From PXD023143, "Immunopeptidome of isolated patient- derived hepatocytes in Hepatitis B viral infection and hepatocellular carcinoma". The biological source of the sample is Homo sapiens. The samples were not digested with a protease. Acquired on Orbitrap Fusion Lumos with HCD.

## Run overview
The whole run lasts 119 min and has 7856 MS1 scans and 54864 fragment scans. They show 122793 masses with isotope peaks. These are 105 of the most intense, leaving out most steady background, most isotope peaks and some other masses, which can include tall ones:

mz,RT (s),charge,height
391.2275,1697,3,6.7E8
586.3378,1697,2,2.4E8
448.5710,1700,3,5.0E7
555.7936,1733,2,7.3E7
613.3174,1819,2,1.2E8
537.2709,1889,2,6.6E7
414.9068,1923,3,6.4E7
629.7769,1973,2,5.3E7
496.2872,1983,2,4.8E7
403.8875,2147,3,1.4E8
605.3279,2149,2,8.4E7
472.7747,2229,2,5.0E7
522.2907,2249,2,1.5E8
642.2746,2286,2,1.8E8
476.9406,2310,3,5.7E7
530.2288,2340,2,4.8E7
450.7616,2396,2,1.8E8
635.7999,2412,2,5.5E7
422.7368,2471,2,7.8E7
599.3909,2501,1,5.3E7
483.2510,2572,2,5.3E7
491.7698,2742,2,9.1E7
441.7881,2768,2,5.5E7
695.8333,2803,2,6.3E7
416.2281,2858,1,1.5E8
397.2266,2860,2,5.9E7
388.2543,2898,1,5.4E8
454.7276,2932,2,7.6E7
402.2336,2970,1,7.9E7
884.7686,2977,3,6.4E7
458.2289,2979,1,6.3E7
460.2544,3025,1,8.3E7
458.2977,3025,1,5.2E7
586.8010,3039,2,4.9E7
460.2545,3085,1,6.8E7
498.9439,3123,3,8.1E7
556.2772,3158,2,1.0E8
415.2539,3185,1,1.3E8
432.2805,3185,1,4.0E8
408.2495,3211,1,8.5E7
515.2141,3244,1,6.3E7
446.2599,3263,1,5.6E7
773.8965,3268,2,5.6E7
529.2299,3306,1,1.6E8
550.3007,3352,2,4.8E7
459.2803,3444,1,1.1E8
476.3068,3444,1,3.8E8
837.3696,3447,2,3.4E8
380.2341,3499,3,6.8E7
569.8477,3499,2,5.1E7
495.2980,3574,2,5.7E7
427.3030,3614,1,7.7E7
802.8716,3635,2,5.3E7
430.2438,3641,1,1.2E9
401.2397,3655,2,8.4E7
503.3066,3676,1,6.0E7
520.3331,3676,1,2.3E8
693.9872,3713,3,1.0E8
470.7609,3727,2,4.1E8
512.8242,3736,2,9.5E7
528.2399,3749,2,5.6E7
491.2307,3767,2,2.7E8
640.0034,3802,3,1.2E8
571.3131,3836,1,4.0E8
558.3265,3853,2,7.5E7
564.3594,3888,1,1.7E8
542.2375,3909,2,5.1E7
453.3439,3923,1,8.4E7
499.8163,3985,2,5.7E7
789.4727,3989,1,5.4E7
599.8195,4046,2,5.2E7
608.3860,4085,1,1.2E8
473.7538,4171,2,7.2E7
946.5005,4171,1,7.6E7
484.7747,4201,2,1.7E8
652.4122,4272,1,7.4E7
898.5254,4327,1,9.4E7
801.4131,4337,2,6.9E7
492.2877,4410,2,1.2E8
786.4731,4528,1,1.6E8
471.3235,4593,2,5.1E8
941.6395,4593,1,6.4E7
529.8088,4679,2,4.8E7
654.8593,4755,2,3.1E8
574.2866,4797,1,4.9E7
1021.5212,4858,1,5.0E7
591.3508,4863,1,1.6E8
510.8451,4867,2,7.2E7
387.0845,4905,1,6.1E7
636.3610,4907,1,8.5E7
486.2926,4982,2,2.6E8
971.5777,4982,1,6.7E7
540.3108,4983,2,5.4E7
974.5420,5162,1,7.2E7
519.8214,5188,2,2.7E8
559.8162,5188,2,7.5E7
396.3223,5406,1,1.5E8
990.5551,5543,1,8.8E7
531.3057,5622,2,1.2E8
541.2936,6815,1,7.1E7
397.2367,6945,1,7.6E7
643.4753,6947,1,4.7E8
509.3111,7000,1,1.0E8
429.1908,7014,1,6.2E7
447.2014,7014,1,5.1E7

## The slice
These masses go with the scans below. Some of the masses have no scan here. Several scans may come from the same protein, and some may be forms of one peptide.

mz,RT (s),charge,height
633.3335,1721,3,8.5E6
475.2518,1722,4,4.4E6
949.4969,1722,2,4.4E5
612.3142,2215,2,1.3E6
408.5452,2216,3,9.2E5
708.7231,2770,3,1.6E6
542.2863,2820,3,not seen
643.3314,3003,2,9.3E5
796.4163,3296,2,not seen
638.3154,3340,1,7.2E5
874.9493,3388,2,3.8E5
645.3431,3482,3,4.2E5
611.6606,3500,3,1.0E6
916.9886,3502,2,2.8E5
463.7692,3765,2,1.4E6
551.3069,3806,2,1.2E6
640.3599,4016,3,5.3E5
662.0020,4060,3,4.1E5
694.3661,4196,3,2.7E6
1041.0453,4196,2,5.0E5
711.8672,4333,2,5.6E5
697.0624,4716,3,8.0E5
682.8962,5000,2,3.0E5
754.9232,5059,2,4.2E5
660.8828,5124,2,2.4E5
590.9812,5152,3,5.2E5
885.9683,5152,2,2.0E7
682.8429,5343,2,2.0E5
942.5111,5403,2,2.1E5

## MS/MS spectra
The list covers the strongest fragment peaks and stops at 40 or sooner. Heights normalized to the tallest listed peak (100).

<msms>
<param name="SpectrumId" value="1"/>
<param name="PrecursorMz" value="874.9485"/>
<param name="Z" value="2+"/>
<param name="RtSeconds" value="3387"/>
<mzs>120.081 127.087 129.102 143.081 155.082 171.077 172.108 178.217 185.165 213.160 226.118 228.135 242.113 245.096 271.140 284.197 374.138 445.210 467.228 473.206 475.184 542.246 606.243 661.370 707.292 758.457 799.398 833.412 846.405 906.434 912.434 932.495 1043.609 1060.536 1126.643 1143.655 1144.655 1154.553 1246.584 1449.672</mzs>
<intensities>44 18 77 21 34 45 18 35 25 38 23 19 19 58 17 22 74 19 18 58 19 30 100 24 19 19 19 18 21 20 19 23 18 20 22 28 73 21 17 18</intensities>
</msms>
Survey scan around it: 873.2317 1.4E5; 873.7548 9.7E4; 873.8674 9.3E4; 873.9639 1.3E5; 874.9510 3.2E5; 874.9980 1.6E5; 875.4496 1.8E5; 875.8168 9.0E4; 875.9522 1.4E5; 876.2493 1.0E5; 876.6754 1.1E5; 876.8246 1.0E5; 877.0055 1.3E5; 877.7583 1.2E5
Sequence: VLAAQKFGQVTPM(ox)EVD, 90%
From: Electrogenic aspartate/glutamate antiporter SLC25A13, mitochondrial (SLC25A13, Q9UJS0)
Fragment ions: {"y5": 606.243, "y6 +T": 707.292, "b2 +VL": 213.160, "b3 +A": 284.197, "b7": 758.457, "b11": 1143.655, "y5-CH4SO": 542.246, "a2": 185.165, "int(AAQ)": 271.140, "int(PM(ox)E)": 374.138, "int(VTPM(ox))": 445.210, "int(PM(ox)EV)": 473.206, "int(TPM(ox)E)": 475.184, "immonium F": 120.081}

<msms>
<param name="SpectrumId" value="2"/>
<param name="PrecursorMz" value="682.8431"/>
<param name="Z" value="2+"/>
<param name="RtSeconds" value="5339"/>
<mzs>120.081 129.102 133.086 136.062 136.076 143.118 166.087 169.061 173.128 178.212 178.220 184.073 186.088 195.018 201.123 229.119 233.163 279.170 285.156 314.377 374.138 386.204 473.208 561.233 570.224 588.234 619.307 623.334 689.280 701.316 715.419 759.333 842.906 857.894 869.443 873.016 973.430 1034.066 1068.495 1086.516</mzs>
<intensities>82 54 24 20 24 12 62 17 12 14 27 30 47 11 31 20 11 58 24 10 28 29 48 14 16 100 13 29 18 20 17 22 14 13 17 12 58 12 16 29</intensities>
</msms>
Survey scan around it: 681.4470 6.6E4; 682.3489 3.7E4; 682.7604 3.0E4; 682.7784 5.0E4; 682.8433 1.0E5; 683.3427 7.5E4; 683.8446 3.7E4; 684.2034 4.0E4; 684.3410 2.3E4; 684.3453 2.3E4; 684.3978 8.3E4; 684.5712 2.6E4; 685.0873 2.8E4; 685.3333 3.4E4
Sequence: GQVTPM(ox)EVDILF, 98%
From: Electrogenic aspartate/glutamate antiporter SLC25A13, mitochondrial (SLC25A13, Q9UJS0)
Fragment ions: {"y1 +F": 166.087, "y2 +L": 279.170, "b2 +GQ": 186.088, "b3 +V": 285.156, "b4 +T": 386.204, "b7 +PM(ox)E": 759.333, "b9 +VD": 973.430, "b10 +I": 1086.516, "b2-NH3": 169.061, "int(PM(ox)E)": 374.138, "int(PM(ox)EV)": 473.208, "int(PM(ox)EVD)": 588.234, "int(PM(ox)EVDI)": 701.316, "immonium F": 120.081}

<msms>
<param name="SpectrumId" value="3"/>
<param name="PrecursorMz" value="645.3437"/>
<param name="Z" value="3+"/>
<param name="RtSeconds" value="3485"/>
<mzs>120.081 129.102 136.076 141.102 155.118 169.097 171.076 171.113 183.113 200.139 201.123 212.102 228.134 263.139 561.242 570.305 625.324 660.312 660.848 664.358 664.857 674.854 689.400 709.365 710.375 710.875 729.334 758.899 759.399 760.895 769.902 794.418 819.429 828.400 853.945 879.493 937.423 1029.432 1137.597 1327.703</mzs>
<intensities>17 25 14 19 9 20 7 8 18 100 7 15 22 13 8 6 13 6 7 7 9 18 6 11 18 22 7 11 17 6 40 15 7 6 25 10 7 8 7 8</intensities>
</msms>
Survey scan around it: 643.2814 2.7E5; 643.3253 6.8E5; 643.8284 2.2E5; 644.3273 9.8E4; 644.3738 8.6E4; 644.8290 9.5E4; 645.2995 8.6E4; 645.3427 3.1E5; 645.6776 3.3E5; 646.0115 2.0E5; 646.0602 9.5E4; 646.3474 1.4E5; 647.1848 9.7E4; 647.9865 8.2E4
Sequence: NLPAPNPDHVGGYKLAVAT, 60%
From: Electrogenic aspartate/glutamate antiporter SLC25A13, mitochondrial (SLC25A13, Q9UJS0), if the peptide is right
Fragment ions: {"y9": 879.493, "y13": 1327.703, "y13++": 664.358, "y15++ +PN": 769.902, "y17++ +PA": 853.945, "b2 +NL": 228.134, "y15-H2O++": 760.895, "a2": 200.139, "int(PNPDH)": 561.242, "int(PNPDHV)": 660.312, "immonium Y": 136.076, "y13++ M+1": 664.857}

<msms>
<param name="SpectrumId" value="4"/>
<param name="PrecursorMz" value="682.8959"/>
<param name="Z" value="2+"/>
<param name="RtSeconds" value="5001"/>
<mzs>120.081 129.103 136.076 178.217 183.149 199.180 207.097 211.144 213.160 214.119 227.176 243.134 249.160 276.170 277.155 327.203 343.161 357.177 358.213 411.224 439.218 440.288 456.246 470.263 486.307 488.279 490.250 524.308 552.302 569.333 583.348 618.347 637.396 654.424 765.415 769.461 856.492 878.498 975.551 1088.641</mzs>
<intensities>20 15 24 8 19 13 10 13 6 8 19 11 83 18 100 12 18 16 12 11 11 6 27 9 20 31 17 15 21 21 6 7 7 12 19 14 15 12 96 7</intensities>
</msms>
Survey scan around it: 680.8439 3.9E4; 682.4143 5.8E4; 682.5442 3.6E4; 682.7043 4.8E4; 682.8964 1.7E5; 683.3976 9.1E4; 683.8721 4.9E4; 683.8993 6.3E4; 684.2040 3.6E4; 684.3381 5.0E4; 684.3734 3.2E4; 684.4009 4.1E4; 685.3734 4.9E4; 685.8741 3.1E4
Sequence: LYLPLFKPSVST, 99%
From: Electrogenic aspartate/glutamate antiporter SLC25A13, mitochondrial (SLC25A13, Q9UJS0)
Fragment ions: {"y2 +ST": 207.097, "y5 +PSV": 490.250, "y6 +K": 618.347, "y7 +F": 765.415, "y8 +L": 878.498, "y9 +P": 975.551, "y9++": 488.279, "y10 +L": 1088.641, "b2 +LY": 277.155, "a2": 249.160, "int(LP-CO)": 183.149, "int(LP)": 211.144, "int(FK)": 276.170, "int(PLF)": 358.213, "int(PLFK)": 486.307, "immonium F": 120.081, "immonium Y": 136.076}

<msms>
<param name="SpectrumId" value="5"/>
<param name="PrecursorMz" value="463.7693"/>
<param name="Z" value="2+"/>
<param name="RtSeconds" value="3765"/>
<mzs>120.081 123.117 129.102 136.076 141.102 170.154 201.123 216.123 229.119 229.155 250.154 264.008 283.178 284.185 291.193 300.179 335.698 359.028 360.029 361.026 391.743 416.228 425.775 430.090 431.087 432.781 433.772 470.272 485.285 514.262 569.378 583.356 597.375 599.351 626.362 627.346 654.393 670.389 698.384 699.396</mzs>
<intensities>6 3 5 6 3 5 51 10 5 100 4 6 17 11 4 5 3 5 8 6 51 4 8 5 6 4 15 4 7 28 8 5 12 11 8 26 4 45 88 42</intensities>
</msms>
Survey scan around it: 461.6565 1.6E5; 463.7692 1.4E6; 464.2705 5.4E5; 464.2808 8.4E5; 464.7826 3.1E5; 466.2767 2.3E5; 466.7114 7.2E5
Sequence: DIERIAPL, 98%
From: Electrogenic aspartate/glutamate antiporter SLC25A13, mitochondrial (SLC25A13, Q9UJS0) (or a close relative)
Fragment ions: {"y2 +PL": 229.155, "y5 +RIA": 569.378, "b2 +DI": 229.119, "b4 +ER": 514.262, "b5 +I": 627.346, "b6 +A": 698.384, "a2": 201.123, "a5": 599.351, "a6": 670.389, "int(ERIA)": 470.272}

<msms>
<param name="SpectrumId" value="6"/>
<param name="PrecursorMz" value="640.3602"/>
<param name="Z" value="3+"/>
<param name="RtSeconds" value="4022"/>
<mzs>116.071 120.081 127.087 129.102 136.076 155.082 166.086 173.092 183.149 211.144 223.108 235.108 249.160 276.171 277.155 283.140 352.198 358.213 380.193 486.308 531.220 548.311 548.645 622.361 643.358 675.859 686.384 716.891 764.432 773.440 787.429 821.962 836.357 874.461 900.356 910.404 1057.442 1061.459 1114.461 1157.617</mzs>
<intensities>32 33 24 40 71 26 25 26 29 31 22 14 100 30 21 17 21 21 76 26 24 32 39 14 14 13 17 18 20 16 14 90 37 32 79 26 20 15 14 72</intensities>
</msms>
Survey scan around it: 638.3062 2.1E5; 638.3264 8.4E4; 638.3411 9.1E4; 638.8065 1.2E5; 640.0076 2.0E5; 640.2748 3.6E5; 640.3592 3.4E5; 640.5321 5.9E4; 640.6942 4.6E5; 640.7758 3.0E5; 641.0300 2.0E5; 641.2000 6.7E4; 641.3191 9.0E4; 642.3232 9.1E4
Sequence: YLPLFKPSVSTSKAIGGGP, 99%
From: Electrogenic aspartate/glutamate antiporter SLC25A13, mitochondrial (SLC25A13, Q9UJS0)
Fragment ions: {"y1 +P": 116.071, "y2 +G": 173.092, "y8": 686.384, "y9 +T": 787.429, "y10 +S": 874.461, "y13 +PSV": 1157.617, "y14++ +K": 643.358, "y15++ +F": 716.891, "y16++ +L": 773.440, "y17++ +P": 821.962, "y17+++": 548.311, "b2 +YL": 277.155, "y2-H2O": 155.082, "y16-H2O++": 764.432, "a2": 249.160, "int(LP-CO)": 183.149, "int(LP)": 211.144, "int(FK)": 276.171, "int(PLF)": 358.213, "int(PLFK)": 486.308, "immonium F": 120.081, "immonium Y": 136.076, "y17+++ M+1": 548.645}

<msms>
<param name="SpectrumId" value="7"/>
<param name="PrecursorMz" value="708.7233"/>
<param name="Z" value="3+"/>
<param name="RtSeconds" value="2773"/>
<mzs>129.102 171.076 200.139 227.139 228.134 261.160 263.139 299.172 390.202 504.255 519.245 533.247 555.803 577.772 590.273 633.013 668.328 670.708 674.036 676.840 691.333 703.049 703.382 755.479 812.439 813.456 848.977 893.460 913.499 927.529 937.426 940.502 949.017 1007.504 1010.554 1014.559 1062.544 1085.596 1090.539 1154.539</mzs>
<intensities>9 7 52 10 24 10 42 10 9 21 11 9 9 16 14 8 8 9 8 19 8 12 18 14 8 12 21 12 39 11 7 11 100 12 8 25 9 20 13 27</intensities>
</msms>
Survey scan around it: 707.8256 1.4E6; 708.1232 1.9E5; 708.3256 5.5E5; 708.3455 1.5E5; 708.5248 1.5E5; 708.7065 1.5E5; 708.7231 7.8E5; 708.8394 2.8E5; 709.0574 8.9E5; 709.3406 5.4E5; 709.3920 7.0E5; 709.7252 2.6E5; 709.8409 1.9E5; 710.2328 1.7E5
Sequence: NLAEAQRQKASGDSARPVLL, 90%
From: Electrogenic aspartate/glutamate antiporter SLC25A13, mitochondrial (SLC25A13, Q9UJS0)
Fragment ions: {"y7": 755.479, "y9 +GD": 927.529, "y10 +S": 1014.559, "y11 +A": 1085.596, "y15++": 813.456, "y16++ +A": 848.977, "y17++ +E": 913.499, "y18++ +A": 949.017, "y18+++": 633.013, "y19+++ +L": 670.708, "b2 +NL": 228.134, "b3 +A": 299.172, "b10++": 555.803, "b8-H2O": 893.460, "a2": 200.139, "p-NH3+++": 703.049, "p-NH3+++ M+1": 703.382}

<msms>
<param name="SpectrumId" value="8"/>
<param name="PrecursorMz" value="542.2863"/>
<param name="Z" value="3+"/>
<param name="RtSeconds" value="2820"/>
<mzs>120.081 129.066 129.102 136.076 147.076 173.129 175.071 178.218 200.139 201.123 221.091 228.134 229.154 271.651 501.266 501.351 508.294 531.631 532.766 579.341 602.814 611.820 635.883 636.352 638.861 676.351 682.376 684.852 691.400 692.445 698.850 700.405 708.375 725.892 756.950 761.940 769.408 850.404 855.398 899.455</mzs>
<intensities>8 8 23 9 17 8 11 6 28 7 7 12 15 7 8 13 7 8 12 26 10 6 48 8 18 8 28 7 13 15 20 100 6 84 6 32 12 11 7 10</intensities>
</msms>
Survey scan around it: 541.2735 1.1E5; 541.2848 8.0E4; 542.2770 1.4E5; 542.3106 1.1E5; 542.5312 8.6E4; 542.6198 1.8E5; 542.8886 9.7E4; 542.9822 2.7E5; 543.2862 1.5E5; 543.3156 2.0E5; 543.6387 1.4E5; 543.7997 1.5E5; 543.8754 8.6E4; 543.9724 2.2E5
Sequence: SSSSGGRGGAEPRPLPL, 90%
From: sn-1-specific diacylglycerol lipase ABHD11 (ABHD11, Q8NFV4)
Fragment ions: {"y2 +PL": 229.154, "y6": 692.445, "y13++": 638.861, "y14++ +S": 682.376, "y15++ +S": 725.892, "y16++ +S": 769.408, "b2 +SS": 175.071, "b15++": 698.850, "a2": 147.076}

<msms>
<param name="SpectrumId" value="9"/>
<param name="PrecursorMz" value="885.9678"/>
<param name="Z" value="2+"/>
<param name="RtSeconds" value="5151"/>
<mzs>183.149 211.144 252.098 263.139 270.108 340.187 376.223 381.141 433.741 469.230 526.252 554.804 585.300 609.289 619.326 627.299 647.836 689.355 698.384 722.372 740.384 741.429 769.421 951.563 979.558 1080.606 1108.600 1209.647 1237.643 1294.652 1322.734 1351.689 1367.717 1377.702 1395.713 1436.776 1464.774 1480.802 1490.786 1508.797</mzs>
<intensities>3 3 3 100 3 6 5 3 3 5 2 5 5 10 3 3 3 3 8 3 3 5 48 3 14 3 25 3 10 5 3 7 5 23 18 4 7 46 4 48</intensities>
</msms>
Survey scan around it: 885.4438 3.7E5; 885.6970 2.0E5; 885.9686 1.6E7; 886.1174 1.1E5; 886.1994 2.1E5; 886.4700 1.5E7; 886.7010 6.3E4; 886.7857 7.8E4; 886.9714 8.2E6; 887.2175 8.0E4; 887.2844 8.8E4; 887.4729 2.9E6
Sequence: ADIERIAPLEEGTLPF, 99%
From: Electrogenic aspartate/glutamate antiporter SLC25A13, mitochondrial (SLC25A13, Q9UJS0)
Fragment ions: {"y2 +PF": 263.139, "y3 +L": 376.223, "b5": 585.300, "b6 +I": 698.384, "b7 +A": 769.421, "b8++ +P": 433.741, "b9 +L": 979.558, "b10 +E": 1108.600, "b10++": 554.804, "b11 +E": 1237.643, "b11++": 619.326, "b12++ +G": 647.836, "b13 +T": 1395.713, "b14 +L": 1508.797, "b13-H2O": 1377.702, "b13-H2O++": 689.355, "b14-H2O": 1490.786, "a7": 741.429, "a9": 951.563, "a10": 1080.606, "a11": 1209.647, "a13": 1367.717, "a14": 1480.802, "int(PL-CO)": 183.149, "int(PL)": 211.144, "int(PLE)": 340.187, "int(PLEE)": 469.230, "int(PLEEG)": 526.252, "int(PLEEGT)": 627.299}

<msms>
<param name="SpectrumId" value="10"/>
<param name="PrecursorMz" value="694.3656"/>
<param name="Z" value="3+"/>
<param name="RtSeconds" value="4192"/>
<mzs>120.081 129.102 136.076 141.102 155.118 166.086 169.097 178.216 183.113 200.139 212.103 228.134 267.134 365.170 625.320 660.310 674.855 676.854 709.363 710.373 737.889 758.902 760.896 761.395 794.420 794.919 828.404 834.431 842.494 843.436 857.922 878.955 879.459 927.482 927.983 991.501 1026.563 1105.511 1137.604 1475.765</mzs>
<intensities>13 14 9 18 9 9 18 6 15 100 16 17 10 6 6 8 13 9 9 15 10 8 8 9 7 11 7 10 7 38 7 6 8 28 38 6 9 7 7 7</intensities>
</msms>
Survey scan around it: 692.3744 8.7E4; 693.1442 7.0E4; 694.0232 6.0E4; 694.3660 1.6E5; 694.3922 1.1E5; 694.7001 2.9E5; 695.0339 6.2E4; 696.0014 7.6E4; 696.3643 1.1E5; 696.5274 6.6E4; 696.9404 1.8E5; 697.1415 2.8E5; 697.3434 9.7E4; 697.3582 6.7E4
Sequence: NLPAPNPDHVGGYKLAVATF, 90%
From: Electrogenic aspartate/glutamate antiporter SLC25A13, mitochondrial (SLC25A13, Q9UJS0)
Fragment ions: {"y1 +F": 166.086, "y2 +T": 267.134, "y10": 1026.563, "y14++": 737.889, "y16++ +PN": 843.436, "y17++ +A": 878.955, "y18++ +P": 927.482, "b2 +NL": 228.134, "y16-H2O++": 834.431, "a2": 200.139, "int(PA-CO)": 141.102, "int(PA)": 169.097, "int(PN)": 212.103, "int(PNPDHV)": 660.310, "immonium F": 120.081, "immonium Y": 136.076, "y17++ M+1": 879.459, "y18++ M+1": 927.983}

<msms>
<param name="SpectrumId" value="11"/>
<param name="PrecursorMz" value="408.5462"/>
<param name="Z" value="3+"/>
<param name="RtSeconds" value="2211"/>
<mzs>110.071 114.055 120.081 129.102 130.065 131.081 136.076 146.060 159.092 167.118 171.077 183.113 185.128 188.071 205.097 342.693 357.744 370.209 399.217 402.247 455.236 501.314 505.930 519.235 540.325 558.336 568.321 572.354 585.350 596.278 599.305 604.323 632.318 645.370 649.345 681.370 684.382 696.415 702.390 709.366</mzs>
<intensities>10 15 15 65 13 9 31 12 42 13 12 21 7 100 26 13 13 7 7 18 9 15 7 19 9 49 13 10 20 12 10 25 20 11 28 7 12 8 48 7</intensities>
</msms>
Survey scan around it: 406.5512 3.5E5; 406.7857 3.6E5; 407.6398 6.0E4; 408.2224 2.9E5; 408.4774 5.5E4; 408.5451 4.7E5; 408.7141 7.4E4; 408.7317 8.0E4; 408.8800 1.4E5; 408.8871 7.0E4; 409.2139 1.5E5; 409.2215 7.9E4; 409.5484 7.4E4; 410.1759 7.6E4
Sequence: RTM(ox)NIKSATW, 90%
From: Hypoxia-inducible factor 1-alpha (HIF1A, Q16665)
Fragment ions: {"y1 +W": 205.097, "b4": 519.235, "b5 +I": 632.318, "b4-CH4SO": 455.236, "b5-CH4SO": 568.321, "b6-CH4SO": 696.415, "a5": 604.323, "immonium W": 159.092}

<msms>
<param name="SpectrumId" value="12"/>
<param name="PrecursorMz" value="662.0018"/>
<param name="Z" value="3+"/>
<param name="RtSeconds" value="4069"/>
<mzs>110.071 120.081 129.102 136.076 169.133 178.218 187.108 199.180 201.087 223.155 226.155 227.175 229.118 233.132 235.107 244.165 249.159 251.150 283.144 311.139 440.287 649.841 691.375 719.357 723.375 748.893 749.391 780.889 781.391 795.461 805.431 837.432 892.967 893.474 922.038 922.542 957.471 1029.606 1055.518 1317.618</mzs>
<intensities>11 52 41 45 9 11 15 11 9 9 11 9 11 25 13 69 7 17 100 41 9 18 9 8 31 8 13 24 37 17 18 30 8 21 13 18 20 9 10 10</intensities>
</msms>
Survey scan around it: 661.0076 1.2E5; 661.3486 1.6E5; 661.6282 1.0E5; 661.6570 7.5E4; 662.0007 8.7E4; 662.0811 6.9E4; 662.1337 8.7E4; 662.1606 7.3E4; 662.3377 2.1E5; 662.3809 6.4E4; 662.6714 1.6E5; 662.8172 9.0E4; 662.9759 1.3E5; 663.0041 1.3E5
Sequence: FYIDFGGVKPM(ox)GSEPVPK, 90%
From: Electrogenic aspartate/glutamate antiporter SLC25A13, mitochondrial (SLC25A13, Q9UJS0)
Fragment ions: {"y2 +PK": 244.165, "y4 +PV": 440.287, "y9": 957.471, "y13++": 649.841, "y14++ +F": 723.375, "y15++ +D": 780.889, "y16++ +I": 837.432, "b2 +FY": 311.139, "y1-H2O": 129.102, "y2-H2O": 226.155, "y9-CH4SO": 893.474, "y14-CH4SO++": 691.375, "y15-CH4SO++": 748.893, "y16-CH4SO++": 805.431, "a2": 283.144, "int(ID)": 229.118, "immonium F": 120.081, "immonium Y": 136.076, "y15-CH4SO++ M+1": 749.391, "y15++ M+1": 781.391}

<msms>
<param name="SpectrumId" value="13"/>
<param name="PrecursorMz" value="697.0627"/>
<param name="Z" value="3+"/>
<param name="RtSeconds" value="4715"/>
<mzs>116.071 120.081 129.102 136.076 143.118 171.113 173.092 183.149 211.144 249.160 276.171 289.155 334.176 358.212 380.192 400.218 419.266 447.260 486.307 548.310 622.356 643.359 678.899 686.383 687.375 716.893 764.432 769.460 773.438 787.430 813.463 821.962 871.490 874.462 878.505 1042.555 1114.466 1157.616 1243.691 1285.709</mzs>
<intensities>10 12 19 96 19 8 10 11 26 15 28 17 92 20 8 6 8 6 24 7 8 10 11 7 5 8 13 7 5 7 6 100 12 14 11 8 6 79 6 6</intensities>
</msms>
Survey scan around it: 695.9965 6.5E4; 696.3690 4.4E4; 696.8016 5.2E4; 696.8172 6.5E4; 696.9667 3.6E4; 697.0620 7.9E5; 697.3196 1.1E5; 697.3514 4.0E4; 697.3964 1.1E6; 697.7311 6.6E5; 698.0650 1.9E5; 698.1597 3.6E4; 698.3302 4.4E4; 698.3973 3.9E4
Compared with scan 6, this peptide measures about 170.11 Da heavier. The peaks in common include scan 6's y8, y9, y10, y13, y14++, y15++, y16++ and y17++. Moved by the same mass: scan 6's b2 to 447.260 (b4 here).
Sequence: GLYLPLFKPSVSTSKAIGGGP, 99%
From: Electrogenic aspartate/glutamate antiporter SLC25A13, mitochondrial (SLC25A13, Q9UJS0)
Fragment ions: {"y1 +P": 116.071, "y2 +G": 173.092, "y5 +IGG": 400.218, "y8 +SKA": 686.383, "y9 +T": 787.430, "y10 +S": 874.462, "y13 +PSV": 1157.616, "y14 +K": 1285.709, "y14++": 643.359, "y15++ +F": 716.893, "y16++ +L": 773.438, "y17++ +P": 821.962, "y18++ +L": 878.505, "b2 +GL": 171.113, "b3 +Y": 334.176, "b4 +L": 447.260, "y12-H2O": 1042.555, "y16-H2O++": 764.432, "a2": 143.118, "a4": 419.266, "int(LP-CO)": 183.149, "int(LP)": 211.144, "int(FK)": 276.171, "int(PLF)": 358.212, "int(PLFK)": 486.307, "immonium F": 120.081, "immonium Y": 136.076}

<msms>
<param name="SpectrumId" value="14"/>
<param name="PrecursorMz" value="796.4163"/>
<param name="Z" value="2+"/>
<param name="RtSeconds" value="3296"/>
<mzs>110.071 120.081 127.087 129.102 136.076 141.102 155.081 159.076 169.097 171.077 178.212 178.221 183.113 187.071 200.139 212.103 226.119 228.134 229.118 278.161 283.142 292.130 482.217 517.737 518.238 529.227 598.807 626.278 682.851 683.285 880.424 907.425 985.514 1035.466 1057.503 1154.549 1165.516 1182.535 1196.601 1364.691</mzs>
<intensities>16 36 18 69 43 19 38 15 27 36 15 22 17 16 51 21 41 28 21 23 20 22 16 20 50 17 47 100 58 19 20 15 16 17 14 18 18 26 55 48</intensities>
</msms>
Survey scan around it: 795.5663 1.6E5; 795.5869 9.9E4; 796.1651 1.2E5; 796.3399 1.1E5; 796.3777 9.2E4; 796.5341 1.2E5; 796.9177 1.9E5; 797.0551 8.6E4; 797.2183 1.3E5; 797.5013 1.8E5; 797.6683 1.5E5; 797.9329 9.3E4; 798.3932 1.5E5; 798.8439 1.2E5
Compared with scan 10, this peptide measures about 489.26 Da lighter. Shared peaks include that scan's b2. Shifted by that mass, divided by the ion's charge: scan 10's y16++ to 598.807 (y11++ here), y18++ to 682.851 (y13++ here).
Sequence: NLPAPNPDHVGGYKL, 60%
From: Electrogenic aspartate/glutamate antiporter SLC25A13, mitochondrial (SLC25A13, Q9UJS0), if the peptide is right
Fragment ions: {"y9": 985.514, "y11 +PN": 1196.601, "y11++": 598.807, "y13 +PA": 1364.691, "y13++": 682.851, "b2 +NL": 228.134, "a2": 200.139, "int(APN)": 283.142, "immonium H": 110.071, "immonium Y": 136.076}

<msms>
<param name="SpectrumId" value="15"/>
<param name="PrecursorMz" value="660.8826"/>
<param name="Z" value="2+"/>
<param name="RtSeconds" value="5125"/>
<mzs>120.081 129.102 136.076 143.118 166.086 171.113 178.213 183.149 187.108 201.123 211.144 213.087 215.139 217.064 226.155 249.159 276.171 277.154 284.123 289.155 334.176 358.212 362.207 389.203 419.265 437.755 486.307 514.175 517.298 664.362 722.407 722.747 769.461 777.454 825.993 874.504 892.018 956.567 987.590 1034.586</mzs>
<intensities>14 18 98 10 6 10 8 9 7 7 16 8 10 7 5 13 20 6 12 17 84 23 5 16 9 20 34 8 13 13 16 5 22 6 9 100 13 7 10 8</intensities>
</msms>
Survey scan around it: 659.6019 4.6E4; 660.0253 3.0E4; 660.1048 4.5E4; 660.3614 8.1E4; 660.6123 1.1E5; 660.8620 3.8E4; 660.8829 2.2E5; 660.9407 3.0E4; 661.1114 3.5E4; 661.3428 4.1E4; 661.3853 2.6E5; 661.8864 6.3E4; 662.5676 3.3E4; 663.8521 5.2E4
Against scan 13, the neutral mass is about 768.42 Da lighter. The peaks in common include that scan's b2 and b3. Shifted by that mass, divided by the ion's charge: that scan's y13 to 389.203 (y4 here), y14 to 517.298 (y5 here), y17++ to 437.755 (y8++ here).
Sequence: GLYLPLFKPSVS, 99%
From: Electrogenic aspartate/glutamate antiporter SLC25A13, mitochondrial (SLC25A13, Q9UJS0)
Fragment ions: {"y4": 389.203, "y5 +K": 517.298, "y6 +F": 664.362, "y7 +L": 777.454, "y8 +P": 874.504, "y8++": 437.755, "y9 +L": 987.590, "b2 +GL": 171.113, "b3 +Y": 334.176, "y2-H2O": 187.108, "a2": 143.118, "int(LP-CO)": 183.149, "int(LP)": 211.144, "int(KP)": 226.155, "int(LY-CO)": 249.159, "int(FK)": 276.171, "int(LY)": 277.154, "int(PLF)": 358.212, "int(PLFK)": 486.307, "immonium F": 120.081, "immonium Y": 136.076}

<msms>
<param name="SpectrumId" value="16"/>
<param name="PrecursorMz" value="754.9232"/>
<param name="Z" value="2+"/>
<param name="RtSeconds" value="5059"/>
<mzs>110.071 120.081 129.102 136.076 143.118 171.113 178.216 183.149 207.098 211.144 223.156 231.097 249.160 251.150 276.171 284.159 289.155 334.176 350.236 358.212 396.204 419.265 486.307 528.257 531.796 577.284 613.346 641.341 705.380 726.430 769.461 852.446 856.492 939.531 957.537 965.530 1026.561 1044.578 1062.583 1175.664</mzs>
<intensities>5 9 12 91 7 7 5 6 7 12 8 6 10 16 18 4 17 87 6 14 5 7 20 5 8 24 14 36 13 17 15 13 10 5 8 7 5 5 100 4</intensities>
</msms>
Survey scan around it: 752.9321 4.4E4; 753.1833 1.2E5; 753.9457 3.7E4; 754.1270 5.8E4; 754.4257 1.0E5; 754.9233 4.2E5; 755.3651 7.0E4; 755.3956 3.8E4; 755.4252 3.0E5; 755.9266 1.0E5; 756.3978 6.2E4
Against scan 15, this peptide measures about 188.08 Da heavier. Shared peaks include that scan's b2 and b3. Moved by the same mass: scan 15's y4 to 577.284 (y6 here), y5 to 705.380 (y7 here), y6 to 852.446 (y8 here), y7 to 965.530 (y9 here), y8 to 1062.583 (y10 here).
Sequence: GLYLPLFKPSVSTS, 99%
From: Electrogenic aspartate/glutamate antiporter SLC25A13, mitochondrial (SLC25A13, Q9UJS0)
Fragment ions: {"y2 +TS": 207.098, "y6": 577.284, "y7 +K": 705.380, "y8 +F": 852.446, "y9 +L": 965.530, "y10 +P": 1062.583, "y10++": 531.796, "y11 +L": 1175.664, "b2 +GL": 171.113, "b3 +Y": 334.176, "y10-H2O": 1044.578, "a2": 143.118, "int(LP-CO)": 183.149, "int(LP)": 211.144, "int(FK)": 276.171, "int(PSV)": 284.159, "int(PLF)": 358.212, "int(PLFK)": 486.307, "immonium F": 120.081, "immonium Y": 136.076}

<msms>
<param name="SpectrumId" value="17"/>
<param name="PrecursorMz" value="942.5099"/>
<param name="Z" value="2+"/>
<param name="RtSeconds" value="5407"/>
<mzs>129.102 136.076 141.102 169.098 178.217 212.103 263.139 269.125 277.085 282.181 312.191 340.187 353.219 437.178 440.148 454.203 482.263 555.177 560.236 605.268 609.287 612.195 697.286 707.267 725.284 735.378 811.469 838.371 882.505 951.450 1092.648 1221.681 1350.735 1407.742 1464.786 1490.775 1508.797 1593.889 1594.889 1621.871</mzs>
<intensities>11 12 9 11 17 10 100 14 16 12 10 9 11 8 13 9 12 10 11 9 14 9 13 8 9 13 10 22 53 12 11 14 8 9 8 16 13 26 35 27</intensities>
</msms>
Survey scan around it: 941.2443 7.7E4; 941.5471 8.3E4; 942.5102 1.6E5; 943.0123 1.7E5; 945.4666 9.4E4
Compared with scan 9, this peptide measures about 113.08 Da heavier. The peaks in common include that scan's y2. Shifted by that mass: that scan's b6 to 811.469 (b7 here), b7 to 882.505 (b8 here), b9 to 1092.648 (b10 here), b10 to 1221.681 (b11 here), b11 to 1350.735 (b12 here).
Sequence: LADIERIAPLEEGTLPF, 99%
From: Electrogenic aspartate/glutamate antiporter SLC25A13, mitochondrial (SLC25A13, Q9UJS0)
Fragment ions: {"y2 +PF": 263.139, "b7": 811.469, "b8 +A": 882.505, "b10 +PL": 1092.648, "b11 +E": 1221.681, "b12 +E": 1350.735, "b13 +G": 1407.742, "b14 +T": 1508.797, "b15 +L": 1621.871, "b14-H2O": 1490.775, "a15": 1593.889, "int(AP-CO)": 141.102, "int(AP)": 169.098, "int(IAP)": 282.181, "int(TLP)": 312.191, "int(PLE)": 340.187, "a15 M+1": 1594.889}

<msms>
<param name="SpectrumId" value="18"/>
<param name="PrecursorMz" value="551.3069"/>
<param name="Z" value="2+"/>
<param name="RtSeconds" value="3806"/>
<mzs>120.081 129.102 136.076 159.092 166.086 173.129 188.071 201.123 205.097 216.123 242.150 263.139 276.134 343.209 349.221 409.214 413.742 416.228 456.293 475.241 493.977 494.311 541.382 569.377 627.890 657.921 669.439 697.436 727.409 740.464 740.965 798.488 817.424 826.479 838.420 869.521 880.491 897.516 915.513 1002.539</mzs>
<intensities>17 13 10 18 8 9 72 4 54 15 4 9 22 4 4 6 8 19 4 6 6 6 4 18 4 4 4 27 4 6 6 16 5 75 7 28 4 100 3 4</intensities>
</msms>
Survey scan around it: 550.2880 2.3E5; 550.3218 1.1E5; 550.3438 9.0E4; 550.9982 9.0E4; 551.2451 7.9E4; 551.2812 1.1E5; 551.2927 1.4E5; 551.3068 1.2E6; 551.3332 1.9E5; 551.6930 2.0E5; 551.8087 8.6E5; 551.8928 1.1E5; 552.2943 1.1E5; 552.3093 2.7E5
Sequence: VSRILQEAW, 99%
From: Translation initiation factor eIF2B subunit delta (EIF2B4, Q9UI10)
Fragment ions: {"y1 +W": 205.097, "y2 +A": 276.134, "y7": 915.513, "y8 +S": 1002.539, "b3 +VSR": 343.209, "b4 +I": 456.293, "b5 +L": 569.377, "b6 +Q": 697.436, "b6++": 349.221, "b7 +E": 826.479, "b7++": 413.742, "b8 +A": 897.516, "b8-NH3": 880.491, "a5": 541.382, "a6": 669.439, "a7": 798.488, "a8": 869.521, "int(LQ)": 242.150, "immonium W": 159.092}

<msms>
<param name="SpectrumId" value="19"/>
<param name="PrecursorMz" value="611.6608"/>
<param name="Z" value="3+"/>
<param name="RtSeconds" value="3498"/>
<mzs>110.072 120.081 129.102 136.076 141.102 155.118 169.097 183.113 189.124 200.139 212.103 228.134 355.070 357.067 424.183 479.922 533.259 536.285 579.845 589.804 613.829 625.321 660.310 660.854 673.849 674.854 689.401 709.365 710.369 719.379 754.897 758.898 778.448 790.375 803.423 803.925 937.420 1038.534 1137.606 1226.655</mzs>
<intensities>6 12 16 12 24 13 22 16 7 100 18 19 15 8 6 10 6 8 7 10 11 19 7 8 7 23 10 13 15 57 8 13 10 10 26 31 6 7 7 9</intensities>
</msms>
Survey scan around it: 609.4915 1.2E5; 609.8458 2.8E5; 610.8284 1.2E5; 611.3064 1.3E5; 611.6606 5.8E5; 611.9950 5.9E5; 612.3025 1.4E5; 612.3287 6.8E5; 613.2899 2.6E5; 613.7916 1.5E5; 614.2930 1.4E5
Compared with scan 10, the neutral mass is about 248.11 Da lighter. Recurring here: that scan's b2. Shifted by that mass, divided by the ion's charge: scan 10's y10 to 778.448 (y8 here), y14++ to 613.829 (y12++ here), y16++ to 719.379 (y14++ here), y17++ to 754.897 (y15++ here), y18++ to 803.423 (y16++ here).
Sequence: NLPAPNPDHVGGYKLAVA, 90%
From: Electrogenic aspartate/glutamate antiporter SLC25A13, mitochondrial (SLC25A13, Q9UJS0)
Fragment ions: {"y2 +VA": 189.124, "y8": 778.448, "y12": 1226.655, "y12++": 613.829, "y14++ +PN": 719.379, "y15++ +A": 754.897, "y16++ +P": 803.423, "b2 +NL": 228.134, "y14-H2O++": 710.369, "a2": 200.139, "int(PA-CO)": 141.102, "int(PA)": 169.097, "int(PN)": 212.103, "int(PNPD)": 424.183, "int(PNPDHV)": 660.310, "immonium H": 110.072, "immonium Y": 136.076, "y16++ M+1": 803.925}

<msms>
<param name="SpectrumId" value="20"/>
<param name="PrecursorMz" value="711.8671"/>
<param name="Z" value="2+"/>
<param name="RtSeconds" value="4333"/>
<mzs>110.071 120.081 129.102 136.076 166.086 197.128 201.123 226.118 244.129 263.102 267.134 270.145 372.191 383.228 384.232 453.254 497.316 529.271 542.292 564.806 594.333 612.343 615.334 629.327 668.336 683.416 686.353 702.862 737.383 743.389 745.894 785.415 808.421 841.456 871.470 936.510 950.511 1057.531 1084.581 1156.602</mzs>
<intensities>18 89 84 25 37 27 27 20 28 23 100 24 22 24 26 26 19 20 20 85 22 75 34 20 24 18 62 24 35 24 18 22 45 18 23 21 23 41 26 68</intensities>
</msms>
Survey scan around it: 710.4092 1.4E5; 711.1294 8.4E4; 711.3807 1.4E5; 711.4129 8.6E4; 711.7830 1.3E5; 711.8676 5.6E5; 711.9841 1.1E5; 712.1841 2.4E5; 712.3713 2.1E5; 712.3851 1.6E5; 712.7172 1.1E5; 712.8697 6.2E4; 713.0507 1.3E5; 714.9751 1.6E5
Sequence: (pyro)-QLFDKAGKGEVTF, 99%
From: Electrogenic aspartate/glutamate antiporter SLC25A13, mitochondrial (SLC25A13, Q9UJS0)
Fragment ions: {"y1 +F": 166.086, "y2 +T": 267.134, "y7": 737.383, "y8 +A": 808.421, "y9 +K": 936.510, "b3 +(pyro)-QLF": 372.191, "b6 +DKA": 686.353, "b8 +GK": 871.470, "b10 +GE": 1057.531, "b10++": 529.271, "b11 +V": 1156.602, "b12++ +T": 629.327, "b6-H2O": 668.336, "a2": 197.128, "p-H2O++": 702.862, "int(VT)": 201.123, "int(DK)": 244.129, "int(FD)": 263.102, "immonium F": 120.081}

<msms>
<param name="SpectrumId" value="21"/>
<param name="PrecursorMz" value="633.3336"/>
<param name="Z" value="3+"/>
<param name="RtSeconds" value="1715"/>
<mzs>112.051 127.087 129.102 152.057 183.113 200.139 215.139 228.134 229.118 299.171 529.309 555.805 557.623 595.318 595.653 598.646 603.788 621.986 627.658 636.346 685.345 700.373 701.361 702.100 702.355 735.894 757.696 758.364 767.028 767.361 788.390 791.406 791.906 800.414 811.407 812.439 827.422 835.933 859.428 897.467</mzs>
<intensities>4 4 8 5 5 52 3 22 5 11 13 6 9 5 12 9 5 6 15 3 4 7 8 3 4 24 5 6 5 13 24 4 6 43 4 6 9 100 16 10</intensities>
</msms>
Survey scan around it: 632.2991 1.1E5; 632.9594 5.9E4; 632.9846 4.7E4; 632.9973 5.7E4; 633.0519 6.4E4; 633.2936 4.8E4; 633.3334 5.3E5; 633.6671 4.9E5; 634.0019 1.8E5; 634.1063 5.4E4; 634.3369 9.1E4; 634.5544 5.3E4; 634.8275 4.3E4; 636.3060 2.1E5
Relative to scan 7, the neutral mass is about 226.17 Da lighter. The peaks in common include that scan's b2, b3 and b10++. Shifted by that mass, divided by the ion's charge: scan 7's y7 to 529.309 (y5 here), y9 to 701.361 (y7 here), y10 to 788.390 (y8 here), y11 to 859.428 (y9 here), y15++ to 700.373 (y13++ here).
Sequence: NLAEAQRQKASGDSARPV, 99%
From: Electrogenic aspartate/glutamate antiporter SLC25A13, mitochondrial (SLC25A13, Q9UJS0)
Fragment ions: {"y2 +PV": 215.139, "y5 +SAR": 529.309, "y7 +GD": 701.361, "y8 +S": 788.390, "y9 +A": 859.428, "y12++ +RQK": 636.346, "y13++ +Q": 700.373, "y14++ +A": 735.894, "y15++ +E": 800.414, "y16++ +A": 835.933, "y16+++": 557.623, "y17+++ +L": 595.318, "b2 +NL": 228.134, "b3 +A": 299.171, "b10++": 555.805, "b13++ +SGD": 685.345, "y15-H2O++": 791.406, "y15-NH3++": 791.906, "y16-NH3++": 827.422, "a2": 200.139, "p-NH3+++": 627.658}

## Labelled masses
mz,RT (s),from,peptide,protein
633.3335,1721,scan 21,NLAEAQRQKASGDSARPV,SLC25A13
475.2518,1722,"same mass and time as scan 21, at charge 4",NLAEAQRQKASGDSARPV,SLC25A13
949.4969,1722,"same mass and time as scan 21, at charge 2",NLAEAQRQKASGDSARPV,SLC25A13
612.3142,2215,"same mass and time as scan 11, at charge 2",RTM(ox)NIKSATW,HIF1A
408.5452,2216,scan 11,RTM(ox)NIKSATW,HIF1A
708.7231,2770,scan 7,NLAEAQRQKASGDSARPVLL,SLC25A13
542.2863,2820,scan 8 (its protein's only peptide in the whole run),SSSSGGRGGAEPRPLPL,ABHD11 (rests on one peptide)
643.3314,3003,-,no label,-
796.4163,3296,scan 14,NLPAPNPDHVGGYKL (uncertain),"SLC25A13, if the peptide is right"
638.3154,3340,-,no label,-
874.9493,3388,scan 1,VLAAQKFGQVTPM(ox)EVD,SLC25A13
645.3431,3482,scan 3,NLPAPNPDHVGGYKLAVAT (uncertain),"SLC25A13, if the peptide is right"
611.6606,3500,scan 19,NLPAPNPDHVGGYKLAVA,SLC25A13
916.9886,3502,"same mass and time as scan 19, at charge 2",NLPAPNPDHVGGYKLAVA,SLC25A13
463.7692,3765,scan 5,DIERIAPL,SLC25A13 (or a close relative)
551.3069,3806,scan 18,VSRILQEAW,EIF2B4
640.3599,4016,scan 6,YLPLFKPSVSTSKAIGGGP,SLC25A13
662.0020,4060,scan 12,FYIDFGGVKPM(ox)GSEPVPK,SLC25A13
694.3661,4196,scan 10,NLPAPNPDHVGGYKLAVATF,SLC25A13
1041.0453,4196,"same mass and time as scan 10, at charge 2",NLPAPNPDHVGGYKLAVATF,SLC25A13
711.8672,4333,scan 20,(pyro)-QLFDKAGKGEVTF,SLC25A13
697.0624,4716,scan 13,GLYLPLFKPSVSTSKAIGGGP,SLC25A13
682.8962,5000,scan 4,LYLPLFKPSVST,SLC25A13
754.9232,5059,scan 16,GLYLPLFKPSVSTS,SLC25A13
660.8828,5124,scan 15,GLYLPLFKPSVS,SLC25A13
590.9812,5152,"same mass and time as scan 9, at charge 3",ADIERIAPLEEGTLPF,SLC25A13
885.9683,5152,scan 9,ADIERIAPLEEGTLPF,SLC25A13
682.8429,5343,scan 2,GQVTPM(ox)EVDILF,SLC25A13
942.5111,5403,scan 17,LADIERIAPLEEGTLPF,SLC25A13

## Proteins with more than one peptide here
- Scans 1, 2, 4, 5, 6, 7, 9, 10, 12, 13, 15, 16, 17, 19, 20 and 21: 16 peptides of Electrogenic aspartate/glutamate antiporter SLC25A13, mitochondrial (SLC25A13, Q9UJS0). These scans cover residues 97-109, 255-273, 287-323, 607-624, 628-647 and 655-675 of its 675 residues. 1 of the peptides could also come from a close relative. Scans 3 and 14 may belong here too.